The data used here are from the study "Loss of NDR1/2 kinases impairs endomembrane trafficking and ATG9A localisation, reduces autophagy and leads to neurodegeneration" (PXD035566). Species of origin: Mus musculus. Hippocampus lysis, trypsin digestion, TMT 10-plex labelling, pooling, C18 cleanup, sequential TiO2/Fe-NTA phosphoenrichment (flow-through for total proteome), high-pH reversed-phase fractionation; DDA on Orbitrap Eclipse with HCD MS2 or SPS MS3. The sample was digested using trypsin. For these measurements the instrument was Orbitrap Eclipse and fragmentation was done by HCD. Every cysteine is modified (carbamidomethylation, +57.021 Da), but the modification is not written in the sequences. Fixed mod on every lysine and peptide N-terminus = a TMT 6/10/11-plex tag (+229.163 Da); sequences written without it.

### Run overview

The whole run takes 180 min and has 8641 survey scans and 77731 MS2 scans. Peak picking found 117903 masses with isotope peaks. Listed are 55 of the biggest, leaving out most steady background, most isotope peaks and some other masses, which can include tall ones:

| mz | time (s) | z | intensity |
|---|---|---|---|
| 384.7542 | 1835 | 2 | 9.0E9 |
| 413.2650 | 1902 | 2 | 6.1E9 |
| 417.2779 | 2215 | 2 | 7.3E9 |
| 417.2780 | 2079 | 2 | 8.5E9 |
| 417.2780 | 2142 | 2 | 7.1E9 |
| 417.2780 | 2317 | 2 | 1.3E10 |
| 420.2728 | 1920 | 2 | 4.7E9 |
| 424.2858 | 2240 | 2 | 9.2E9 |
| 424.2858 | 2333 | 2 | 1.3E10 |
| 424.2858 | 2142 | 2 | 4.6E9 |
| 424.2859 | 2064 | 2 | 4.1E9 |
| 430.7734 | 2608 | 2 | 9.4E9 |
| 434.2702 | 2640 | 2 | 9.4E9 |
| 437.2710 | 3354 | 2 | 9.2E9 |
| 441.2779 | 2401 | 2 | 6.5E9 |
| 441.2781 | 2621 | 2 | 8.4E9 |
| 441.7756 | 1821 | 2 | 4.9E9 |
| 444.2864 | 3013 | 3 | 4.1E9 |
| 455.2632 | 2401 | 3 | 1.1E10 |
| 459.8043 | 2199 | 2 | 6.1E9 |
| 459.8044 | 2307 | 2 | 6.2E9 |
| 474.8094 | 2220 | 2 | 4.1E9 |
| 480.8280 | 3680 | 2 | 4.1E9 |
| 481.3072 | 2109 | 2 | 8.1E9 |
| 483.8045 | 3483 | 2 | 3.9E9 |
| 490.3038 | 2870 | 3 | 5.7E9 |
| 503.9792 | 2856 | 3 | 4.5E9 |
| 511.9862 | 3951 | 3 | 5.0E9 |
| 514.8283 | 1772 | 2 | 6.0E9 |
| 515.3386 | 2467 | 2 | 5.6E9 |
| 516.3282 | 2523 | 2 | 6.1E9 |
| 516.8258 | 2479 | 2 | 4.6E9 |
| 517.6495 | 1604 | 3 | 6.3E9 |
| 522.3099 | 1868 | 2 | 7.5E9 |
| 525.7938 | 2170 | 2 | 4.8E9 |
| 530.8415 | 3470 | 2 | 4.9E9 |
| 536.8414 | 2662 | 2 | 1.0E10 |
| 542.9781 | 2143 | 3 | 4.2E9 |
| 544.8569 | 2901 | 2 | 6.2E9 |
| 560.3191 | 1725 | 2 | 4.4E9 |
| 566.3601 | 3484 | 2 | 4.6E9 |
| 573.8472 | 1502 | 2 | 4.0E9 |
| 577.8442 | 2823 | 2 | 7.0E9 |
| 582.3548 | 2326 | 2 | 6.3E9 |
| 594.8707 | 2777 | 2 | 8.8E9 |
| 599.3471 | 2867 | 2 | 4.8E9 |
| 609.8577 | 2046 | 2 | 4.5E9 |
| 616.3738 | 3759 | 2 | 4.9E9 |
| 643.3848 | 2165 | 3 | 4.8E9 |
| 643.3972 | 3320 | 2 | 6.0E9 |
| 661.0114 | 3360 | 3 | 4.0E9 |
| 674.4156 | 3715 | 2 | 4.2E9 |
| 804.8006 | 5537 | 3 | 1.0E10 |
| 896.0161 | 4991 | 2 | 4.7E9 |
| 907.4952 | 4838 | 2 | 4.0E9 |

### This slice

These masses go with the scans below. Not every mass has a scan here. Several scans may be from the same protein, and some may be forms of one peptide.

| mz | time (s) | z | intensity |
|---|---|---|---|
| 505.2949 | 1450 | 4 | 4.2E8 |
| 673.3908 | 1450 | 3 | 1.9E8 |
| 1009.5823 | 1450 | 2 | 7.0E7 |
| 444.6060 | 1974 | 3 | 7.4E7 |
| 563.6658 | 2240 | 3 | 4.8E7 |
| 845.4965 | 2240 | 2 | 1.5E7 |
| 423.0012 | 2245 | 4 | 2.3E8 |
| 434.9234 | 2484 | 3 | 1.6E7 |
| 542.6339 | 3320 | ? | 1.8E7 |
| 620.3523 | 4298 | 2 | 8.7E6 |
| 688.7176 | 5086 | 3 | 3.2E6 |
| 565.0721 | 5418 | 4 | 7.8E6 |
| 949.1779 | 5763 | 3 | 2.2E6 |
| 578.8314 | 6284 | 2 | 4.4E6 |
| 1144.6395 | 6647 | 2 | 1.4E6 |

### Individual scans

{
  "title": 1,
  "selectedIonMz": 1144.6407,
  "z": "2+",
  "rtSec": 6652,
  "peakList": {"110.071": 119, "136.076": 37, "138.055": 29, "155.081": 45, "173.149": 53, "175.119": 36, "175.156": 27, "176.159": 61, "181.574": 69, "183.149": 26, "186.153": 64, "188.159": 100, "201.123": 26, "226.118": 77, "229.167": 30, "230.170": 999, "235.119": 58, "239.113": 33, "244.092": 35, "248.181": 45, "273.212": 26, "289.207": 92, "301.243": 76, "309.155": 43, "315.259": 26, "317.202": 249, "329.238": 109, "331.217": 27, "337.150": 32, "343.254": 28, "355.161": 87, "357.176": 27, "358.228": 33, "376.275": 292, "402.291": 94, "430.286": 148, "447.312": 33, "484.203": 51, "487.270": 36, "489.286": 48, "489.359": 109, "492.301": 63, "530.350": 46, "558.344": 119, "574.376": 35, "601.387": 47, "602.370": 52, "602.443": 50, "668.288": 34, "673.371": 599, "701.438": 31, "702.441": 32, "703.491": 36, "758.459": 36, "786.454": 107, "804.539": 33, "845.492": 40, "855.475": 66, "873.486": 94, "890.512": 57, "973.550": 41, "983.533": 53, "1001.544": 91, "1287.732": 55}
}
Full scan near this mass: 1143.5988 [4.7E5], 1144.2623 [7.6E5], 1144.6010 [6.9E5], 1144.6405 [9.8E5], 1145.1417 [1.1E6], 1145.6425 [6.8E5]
Rank 1: SLQDLSQPGAEETTLLK, 0.99
Fragment matches: int PG 155.081, int LS 201.123, int QP 226.118, intact tag 230.170, int QD 244.092, a1 289.207, b1 317.202, int PGAE 355.161, int LQD 357.176, y1 376.275, a2 402.291, b2 430.286, int PGAEE 484.203, y2 489.359, a3 530.350, b3 558.344, y3 602.443, b4 673.371, y4 703.491, a5 758.459, b5 786.454, y5 804.539, a6 845.492, b6-18 855.475, b6 873.486, a7 973.550, b7-18 983.533, b7 1001.544, y10 1287.732

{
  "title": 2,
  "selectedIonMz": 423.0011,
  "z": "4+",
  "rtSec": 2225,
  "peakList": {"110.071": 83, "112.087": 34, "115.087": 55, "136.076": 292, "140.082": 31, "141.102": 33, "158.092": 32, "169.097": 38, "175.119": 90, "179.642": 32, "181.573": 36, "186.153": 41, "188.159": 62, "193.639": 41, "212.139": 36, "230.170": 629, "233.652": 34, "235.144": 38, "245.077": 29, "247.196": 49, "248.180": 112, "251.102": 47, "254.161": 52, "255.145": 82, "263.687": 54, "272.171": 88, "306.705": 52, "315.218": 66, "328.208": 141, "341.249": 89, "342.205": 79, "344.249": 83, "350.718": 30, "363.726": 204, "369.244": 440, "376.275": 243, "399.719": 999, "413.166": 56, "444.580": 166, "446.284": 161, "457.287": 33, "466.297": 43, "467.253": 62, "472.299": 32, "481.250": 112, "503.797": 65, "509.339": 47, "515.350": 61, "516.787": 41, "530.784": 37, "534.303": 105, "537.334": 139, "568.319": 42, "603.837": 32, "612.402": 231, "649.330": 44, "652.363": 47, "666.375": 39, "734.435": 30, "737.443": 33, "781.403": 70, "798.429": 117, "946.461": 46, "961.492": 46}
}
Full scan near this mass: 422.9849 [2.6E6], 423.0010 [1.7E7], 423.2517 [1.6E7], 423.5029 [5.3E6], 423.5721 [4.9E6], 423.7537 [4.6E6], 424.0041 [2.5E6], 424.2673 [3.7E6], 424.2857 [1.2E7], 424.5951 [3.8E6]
Rank 1: RPAEDYVPRK, 0.99
Fragment matches: Imm-R-17 112.087, Imm-Y 136.076, int PA-28 141.102, int PA 169.097, b1^2 193.639, intact tag 230.170, b2-17^2 233.652, int ED 245.077, int PR 254.161, y3-17^2 306.705, y3^2 315.218, b4^2 342.205, y1 376.275, b5^2 399.719, int PAED 413.166, y5^2 446.284, b2-17 466.297, b6^2 481.250, y6^2 503.797, y2-17 515.350, b7^2 530.784, b3-17 537.334, y7^2 568.319, y8^2 603.837, y3-17 612.402, y9^2 652.363, b4-17 666.375, b5-17 781.403, b5 798.429, b6 961.492

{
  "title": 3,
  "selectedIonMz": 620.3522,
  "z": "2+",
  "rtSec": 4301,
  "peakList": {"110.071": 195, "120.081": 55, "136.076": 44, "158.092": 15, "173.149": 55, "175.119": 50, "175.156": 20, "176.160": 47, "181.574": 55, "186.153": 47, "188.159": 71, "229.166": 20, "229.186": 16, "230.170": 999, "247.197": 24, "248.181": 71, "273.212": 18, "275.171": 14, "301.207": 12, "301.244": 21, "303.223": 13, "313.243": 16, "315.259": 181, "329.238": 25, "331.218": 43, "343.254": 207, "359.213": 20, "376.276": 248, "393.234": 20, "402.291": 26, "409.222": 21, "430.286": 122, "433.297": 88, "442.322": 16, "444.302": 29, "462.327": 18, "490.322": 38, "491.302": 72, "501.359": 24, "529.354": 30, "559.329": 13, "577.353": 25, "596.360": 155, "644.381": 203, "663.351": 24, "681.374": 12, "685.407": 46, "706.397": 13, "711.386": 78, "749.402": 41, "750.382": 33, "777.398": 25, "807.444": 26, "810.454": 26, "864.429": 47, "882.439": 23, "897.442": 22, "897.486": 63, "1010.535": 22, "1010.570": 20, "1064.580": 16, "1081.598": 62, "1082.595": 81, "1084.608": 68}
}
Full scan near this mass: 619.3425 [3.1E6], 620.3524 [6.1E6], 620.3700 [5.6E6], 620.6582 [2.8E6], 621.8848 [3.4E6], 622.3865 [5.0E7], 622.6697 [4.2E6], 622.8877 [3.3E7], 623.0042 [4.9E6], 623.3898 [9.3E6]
Rank 1: LFSGDDK, 0.95
Fragment matches: Imm-F 120.081, intact tag 230.170, a1 315.259, b1 343.254, y1 376.276, a2 462.327, b2 490.322, y2 491.302, b3 577.353, y4 663.351, b5 749.402, y5 750.382, b6 864.429, y6 897.442

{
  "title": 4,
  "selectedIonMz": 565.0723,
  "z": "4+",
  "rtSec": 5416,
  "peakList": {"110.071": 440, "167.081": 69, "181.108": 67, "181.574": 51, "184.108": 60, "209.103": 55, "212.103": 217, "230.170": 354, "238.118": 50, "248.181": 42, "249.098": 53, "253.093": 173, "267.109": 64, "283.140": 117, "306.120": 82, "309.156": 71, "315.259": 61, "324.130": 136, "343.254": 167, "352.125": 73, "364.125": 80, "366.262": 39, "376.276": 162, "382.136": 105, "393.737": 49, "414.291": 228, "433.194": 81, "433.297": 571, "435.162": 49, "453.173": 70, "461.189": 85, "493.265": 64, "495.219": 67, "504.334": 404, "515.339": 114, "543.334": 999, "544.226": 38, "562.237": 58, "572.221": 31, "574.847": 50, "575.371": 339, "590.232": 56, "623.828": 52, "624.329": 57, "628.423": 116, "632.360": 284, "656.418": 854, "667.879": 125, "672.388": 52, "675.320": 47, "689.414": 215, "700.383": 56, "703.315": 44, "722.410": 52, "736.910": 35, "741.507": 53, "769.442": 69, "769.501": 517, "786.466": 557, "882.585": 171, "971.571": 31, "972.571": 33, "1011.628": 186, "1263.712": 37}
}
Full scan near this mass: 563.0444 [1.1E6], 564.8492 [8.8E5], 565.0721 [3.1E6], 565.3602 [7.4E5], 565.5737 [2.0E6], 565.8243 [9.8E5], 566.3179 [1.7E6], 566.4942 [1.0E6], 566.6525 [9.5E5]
Rank 1: LAELLLEHDAHPNAAGK, 0.99
Fragment matches: Imm-H 110.071, int AH-28 181.108, int PN-28 184.108, int AH 209.103, int PN 212.103, intact tag 230.170, int EH-18 249.098, int HD 253.093, int EH 267.109, int PNA 283.140, a1 315.259, int HDA 324.130, b1 343.254, int EHD-18 364.125, y1 376.276, int EHD 382.136, y6^2 393.737, b2 414.291, y2 433.297, int EHDA 453.173, int HDAH 461.189, int LEHD 495.219, y3 504.334, a3 515.339, b3 543.334, b8^2 574.847, y4 575.371, y10^2 623.828, y10^2 iso1 624.329, a4 628.423, b9^2 632.360, b4 656.418, b10^2 667.879, y5-17 672.388, y5 689.414, a5 741.507, y6-17 769.442, b5 769.501, y6 786.466, b6 882.585, b7 1011.628, b9 1263.712

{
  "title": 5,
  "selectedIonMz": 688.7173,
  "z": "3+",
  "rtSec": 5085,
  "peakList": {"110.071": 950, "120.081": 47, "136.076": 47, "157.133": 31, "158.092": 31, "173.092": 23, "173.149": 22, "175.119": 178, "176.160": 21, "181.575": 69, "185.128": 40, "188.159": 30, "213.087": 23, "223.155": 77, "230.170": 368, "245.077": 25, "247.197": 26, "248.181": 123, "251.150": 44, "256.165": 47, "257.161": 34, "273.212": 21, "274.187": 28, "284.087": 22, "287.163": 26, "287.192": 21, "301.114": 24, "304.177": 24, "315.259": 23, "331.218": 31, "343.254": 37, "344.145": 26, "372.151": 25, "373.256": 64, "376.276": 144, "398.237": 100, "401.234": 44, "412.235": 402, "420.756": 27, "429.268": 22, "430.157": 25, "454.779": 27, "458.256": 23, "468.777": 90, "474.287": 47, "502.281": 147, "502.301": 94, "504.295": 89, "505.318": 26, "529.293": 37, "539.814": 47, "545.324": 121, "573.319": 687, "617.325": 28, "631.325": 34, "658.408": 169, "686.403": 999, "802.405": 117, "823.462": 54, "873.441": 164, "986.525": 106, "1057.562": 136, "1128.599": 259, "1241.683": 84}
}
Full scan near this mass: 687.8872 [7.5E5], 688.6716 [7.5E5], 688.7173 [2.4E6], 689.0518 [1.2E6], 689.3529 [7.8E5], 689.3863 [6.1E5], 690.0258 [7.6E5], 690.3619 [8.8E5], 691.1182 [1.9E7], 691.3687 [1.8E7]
Rank 1: GNTALHIAALAGQDEVVR, 0.99
Fragment matches: Imm-H 110.071, int AL-28 157.133, y1-17 158.092, int TA 173.092, y1 175.119, int AL 185.128, int LH-28 223.155, intact tag 230.170, int DE 245.077, int LH 251.150, int IAA 256.165, y2-17 257.161, y2 274.187, b1 287.192, int GQD 301.114, int DEV 344.145, int AGQD 372.151, y3 373.256, b2 401.234, b6^2 412.235, int GQDE 430.157, b7^2 468.777, a3 474.287, b3 502.281, y4 502.301, b8^2 504.295, b9^2 539.814, a4 545.324, b4 573.319, y5 617.325, a5 658.408, b5 686.403, y7 802.405, b6 823.462, y8 873.441, y9 986.525, y10 1057.562, y11 1128.599, y12 1241.683

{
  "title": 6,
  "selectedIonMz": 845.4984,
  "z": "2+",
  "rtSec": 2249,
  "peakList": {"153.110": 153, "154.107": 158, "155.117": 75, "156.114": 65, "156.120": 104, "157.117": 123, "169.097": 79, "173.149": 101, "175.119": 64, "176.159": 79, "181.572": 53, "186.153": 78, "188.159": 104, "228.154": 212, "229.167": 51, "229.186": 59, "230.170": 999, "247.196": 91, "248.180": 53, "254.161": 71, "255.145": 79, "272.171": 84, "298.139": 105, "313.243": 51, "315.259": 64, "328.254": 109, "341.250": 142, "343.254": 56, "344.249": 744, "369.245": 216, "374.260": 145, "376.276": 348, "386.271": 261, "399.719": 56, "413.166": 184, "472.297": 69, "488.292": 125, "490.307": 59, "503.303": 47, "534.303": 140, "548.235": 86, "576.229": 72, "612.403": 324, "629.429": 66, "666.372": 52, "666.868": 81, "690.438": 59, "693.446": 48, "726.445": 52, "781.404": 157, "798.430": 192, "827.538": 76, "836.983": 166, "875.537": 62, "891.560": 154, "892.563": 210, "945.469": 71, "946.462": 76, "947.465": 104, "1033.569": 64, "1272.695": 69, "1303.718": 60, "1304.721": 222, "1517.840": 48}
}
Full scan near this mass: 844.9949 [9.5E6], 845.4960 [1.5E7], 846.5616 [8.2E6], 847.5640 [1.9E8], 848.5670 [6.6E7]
Rank 1: RPAEDYVPRK with an M+1 precursor, 0.55; alternatively none of these, 0.45
Fragment matches: intact tag 230.170, y1 376.276, b1 386.271, b5^2 399.719, y3-17 612.403, y3 629.429, b4-17 666.372, b5-17 781.404, b5 798.430, y5 891.560, y5 iso1 892.563, y9 1303.718, y9 iso1 1304.721

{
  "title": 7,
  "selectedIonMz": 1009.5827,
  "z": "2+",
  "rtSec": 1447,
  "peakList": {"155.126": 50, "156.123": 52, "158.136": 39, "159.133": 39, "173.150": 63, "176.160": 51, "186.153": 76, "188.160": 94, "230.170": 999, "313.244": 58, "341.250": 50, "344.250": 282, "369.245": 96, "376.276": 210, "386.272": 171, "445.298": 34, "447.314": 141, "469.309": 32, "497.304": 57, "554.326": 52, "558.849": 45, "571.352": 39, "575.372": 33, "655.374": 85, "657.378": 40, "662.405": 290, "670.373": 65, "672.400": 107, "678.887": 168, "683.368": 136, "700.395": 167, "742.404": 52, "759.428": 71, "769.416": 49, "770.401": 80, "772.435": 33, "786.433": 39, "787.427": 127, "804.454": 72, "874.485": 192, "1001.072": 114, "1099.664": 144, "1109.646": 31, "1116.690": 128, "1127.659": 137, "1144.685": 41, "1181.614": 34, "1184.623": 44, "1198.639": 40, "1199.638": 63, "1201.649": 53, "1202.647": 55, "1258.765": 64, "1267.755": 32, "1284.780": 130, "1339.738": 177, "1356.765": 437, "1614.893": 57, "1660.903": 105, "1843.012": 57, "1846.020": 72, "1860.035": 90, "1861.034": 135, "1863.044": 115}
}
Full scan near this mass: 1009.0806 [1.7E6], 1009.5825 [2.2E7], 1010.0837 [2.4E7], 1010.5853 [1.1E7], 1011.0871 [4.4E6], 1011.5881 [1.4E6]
Rank 1: RQGESKPDSQAK, 0.99
Fragment matches: intact tag 230.170, y1 376.276, b1 386.272, int SK 445.298, y2 447.314, b2-17 497.304, b3-17 554.326, b3 571.352, y3 575.372, int SKPD 657.378, y4 662.405, b8-17^2 670.373, a4 672.400, b8^2 678.887, b4-17 683.368, b4 700.395, y5-18 759.428, b5-18 769.416, b5-17 770.401, b10^2 786.433, b5 787.427, y6 874.485, p-17^2 1001.072, a6 1116.690, b6-17 1127.659, b6 1144.685, b8-17 1339.738, b8 1356.765, y11-18 1614.893

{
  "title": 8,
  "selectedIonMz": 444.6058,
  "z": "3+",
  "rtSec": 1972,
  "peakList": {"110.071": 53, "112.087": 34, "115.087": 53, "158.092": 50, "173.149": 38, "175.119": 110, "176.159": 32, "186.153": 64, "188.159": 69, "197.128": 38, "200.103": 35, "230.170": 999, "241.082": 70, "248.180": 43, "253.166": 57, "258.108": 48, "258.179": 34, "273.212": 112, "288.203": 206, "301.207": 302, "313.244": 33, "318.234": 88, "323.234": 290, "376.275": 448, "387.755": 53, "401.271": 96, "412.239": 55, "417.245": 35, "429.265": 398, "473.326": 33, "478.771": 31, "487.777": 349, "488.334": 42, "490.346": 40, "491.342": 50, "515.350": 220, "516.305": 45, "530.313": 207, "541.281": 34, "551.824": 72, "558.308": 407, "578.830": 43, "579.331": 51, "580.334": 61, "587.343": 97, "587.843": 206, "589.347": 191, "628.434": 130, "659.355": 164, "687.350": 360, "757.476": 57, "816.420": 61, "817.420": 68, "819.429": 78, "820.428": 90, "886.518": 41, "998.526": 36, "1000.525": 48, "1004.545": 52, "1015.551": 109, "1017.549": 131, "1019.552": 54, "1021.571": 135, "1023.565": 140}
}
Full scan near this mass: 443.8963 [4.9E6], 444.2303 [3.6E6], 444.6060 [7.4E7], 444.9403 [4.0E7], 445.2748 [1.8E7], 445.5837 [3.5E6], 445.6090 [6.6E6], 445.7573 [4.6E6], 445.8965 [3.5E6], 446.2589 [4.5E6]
Rank 1: AQEELRK, 0.60; alternatively AQEEIRK, 0.35
Fragment matches (best match): Imm-R-17 112.087, intact tag 230.170, int QE 258.108, y2-17^2 258.179, a1 273.212, b1 301.207, y3^2 323.234, y1 376.275, y4^2 387.755, a2 401.271, b2-17 412.239, b2 429.265, b6^2 478.771, y2-17 515.350, y6^2 516.305, a3 530.313, b3-17 541.281, b3 558.308, y3-17 628.434, a4 659.355, b4 687.350, y4-17 757.476, y5-17 886.518

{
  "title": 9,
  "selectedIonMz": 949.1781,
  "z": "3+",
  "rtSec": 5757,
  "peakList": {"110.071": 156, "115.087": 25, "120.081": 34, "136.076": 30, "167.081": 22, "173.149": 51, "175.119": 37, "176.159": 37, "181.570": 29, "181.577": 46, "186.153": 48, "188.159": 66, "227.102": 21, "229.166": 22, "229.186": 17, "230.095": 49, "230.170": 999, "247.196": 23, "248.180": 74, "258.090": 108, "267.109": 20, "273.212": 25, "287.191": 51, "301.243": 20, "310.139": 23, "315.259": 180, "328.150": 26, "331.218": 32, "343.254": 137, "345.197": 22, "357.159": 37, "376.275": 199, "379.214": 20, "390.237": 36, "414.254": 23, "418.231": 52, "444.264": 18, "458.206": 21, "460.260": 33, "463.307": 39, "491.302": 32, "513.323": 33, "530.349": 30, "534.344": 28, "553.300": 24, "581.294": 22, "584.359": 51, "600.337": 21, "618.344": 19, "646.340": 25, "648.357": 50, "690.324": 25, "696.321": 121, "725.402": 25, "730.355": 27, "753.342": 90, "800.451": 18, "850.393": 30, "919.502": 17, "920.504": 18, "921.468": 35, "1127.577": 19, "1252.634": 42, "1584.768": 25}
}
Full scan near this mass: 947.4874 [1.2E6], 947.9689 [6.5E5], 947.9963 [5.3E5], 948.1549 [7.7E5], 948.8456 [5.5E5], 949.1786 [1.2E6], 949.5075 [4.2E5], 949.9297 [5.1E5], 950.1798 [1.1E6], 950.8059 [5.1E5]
Rank 1: IPCVTPETVVIRSEDQEQASK with an M+1 precursor, 0.90
Fragment matches: intact tag 230.170, a1 315.259, b1 343.254, y1 376.275, y6^2 460.260, y2 463.307, y3 534.344, b3 600.337, b5 800.451, y6 919.502, y6 iso1 920.504

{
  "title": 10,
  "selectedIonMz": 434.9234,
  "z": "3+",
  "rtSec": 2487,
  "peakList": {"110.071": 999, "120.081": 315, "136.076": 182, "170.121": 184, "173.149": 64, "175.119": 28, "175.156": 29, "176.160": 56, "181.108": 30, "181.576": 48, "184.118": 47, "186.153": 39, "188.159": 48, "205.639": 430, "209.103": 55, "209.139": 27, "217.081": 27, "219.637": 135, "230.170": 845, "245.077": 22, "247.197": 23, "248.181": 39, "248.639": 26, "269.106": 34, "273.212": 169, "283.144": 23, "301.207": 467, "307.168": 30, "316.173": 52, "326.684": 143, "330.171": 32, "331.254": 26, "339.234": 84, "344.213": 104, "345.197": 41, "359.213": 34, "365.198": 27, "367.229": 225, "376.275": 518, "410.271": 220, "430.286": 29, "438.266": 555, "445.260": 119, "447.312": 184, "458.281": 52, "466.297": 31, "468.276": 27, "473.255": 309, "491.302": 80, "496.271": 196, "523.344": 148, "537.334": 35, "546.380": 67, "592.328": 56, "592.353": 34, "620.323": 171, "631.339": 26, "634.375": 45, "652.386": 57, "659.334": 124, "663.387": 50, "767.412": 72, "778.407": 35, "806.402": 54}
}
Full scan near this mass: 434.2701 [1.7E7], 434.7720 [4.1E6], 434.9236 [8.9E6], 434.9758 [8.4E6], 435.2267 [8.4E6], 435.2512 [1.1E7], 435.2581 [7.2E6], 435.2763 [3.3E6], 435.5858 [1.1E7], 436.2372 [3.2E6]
Rank 1: NEFHVAK, 0.70; alternatively none of these, 0.30
Fragment matches: Imm-H 110.071, Imm-F 120.081, intact tag 230.170, b1 344.213, y1 376.275, y2-17 430.286, a2 445.260, y2 447.312, b2 473.255, y3 546.380, a3 592.328, b3 620.323

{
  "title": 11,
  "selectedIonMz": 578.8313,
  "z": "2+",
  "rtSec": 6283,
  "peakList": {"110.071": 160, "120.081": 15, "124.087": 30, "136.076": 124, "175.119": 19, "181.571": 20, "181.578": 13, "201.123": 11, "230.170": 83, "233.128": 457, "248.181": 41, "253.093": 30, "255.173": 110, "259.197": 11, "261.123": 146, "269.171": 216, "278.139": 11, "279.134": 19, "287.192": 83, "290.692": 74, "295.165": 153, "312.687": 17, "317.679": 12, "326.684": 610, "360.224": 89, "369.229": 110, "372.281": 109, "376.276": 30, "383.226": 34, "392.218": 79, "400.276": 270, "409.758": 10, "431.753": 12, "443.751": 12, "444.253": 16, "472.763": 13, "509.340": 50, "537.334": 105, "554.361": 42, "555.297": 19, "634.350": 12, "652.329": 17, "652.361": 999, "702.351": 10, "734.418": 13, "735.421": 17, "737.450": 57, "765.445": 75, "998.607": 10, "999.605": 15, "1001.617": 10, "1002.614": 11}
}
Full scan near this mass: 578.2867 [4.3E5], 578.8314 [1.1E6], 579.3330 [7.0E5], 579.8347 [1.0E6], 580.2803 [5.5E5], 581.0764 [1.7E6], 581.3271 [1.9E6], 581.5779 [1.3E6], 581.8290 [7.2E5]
Rank 1: GLHDIPYL, 0.99
Fragment matches: Imm-H 110.071, Imm-Y 136.076, intact tag 230.170, int PY-28 233.128, int HD 253.093, a1 259.197, int PY 261.123, b1 287.192, y2 295.165, b4-18^2 317.679, b4^2 326.684, a2 372.281, b5^2 383.226, y3 392.218, b2 400.276, b6^2 431.753, a3 509.340, b3 537.334, b4-18 634.350, b4 652.361, a5 737.450, b5 765.445

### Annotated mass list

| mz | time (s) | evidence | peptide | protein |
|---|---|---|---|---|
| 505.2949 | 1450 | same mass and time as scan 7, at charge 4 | RQGESKPDSQAK | Tceal3 (or a close relative) |
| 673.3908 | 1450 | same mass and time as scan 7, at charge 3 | RQGESKPDSQAK | Tceal3 (or a close relative) |
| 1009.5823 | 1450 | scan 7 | RQGESKPDSQAK | Tceal3 (or a close relative) |
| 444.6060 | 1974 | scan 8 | AQEELRK (I or L uncertain) | Tceal3 (or a close relative) |
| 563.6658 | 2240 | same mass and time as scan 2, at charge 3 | RPAEDYVPRK | Tceal3 (or a close relative) |
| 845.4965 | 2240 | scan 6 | RPAEDYVPRK with an M+1 precursor (uncertain) | Tceal3 (or a close relative), if the peptide is right |
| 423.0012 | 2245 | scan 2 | RPAEDYVPRK | Tceal3 (or a close relative) |
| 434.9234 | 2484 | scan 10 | NEFHVAK (uncertain) | Tecpr2, if the peptide is right |
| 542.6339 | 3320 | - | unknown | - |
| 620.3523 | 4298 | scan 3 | LFSGDDK | Tecpr2 |
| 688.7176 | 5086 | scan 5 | GNTALHIAALAGQDEVVR | Ank1 |
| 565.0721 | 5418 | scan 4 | LAELLLEHDAHPNAAGK | Ank1 |
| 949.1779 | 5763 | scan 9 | IPCVTPETVVIRSEDQEQASK with an M+1 precursor | Ank1 |
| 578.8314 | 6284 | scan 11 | GLHDIPYL | Tceal3 |
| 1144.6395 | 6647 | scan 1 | SLQDLSQPGAEETTLLK | Tecpr2 |

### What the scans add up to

- Scans 1 and 3: 2 peptides of MKIAA0297 protein (Tecpr2, Q6ZQE1). These scans cover residues 150-156 and 800-816 of its 1431 residues. Scan 10 may belong here too.
- Scans 2, 7, 8 and 11: 4 peptides of Transcription elongation factor A protein-like 3 (Tceal3, Q8R0A5). These scans cover residues 77-88, 99-108, 148-154 and 193-200 of its 200 residues. 3 of the peptides could also come from a close relative. Scan 6 may belong here too.
- Scans 4, 5 and 9: 3 peptides of Ankyrin-1 (Ank1, Q02357). These scans cover residues 74-91, 547-563 and 858-878 of its 1862 residues.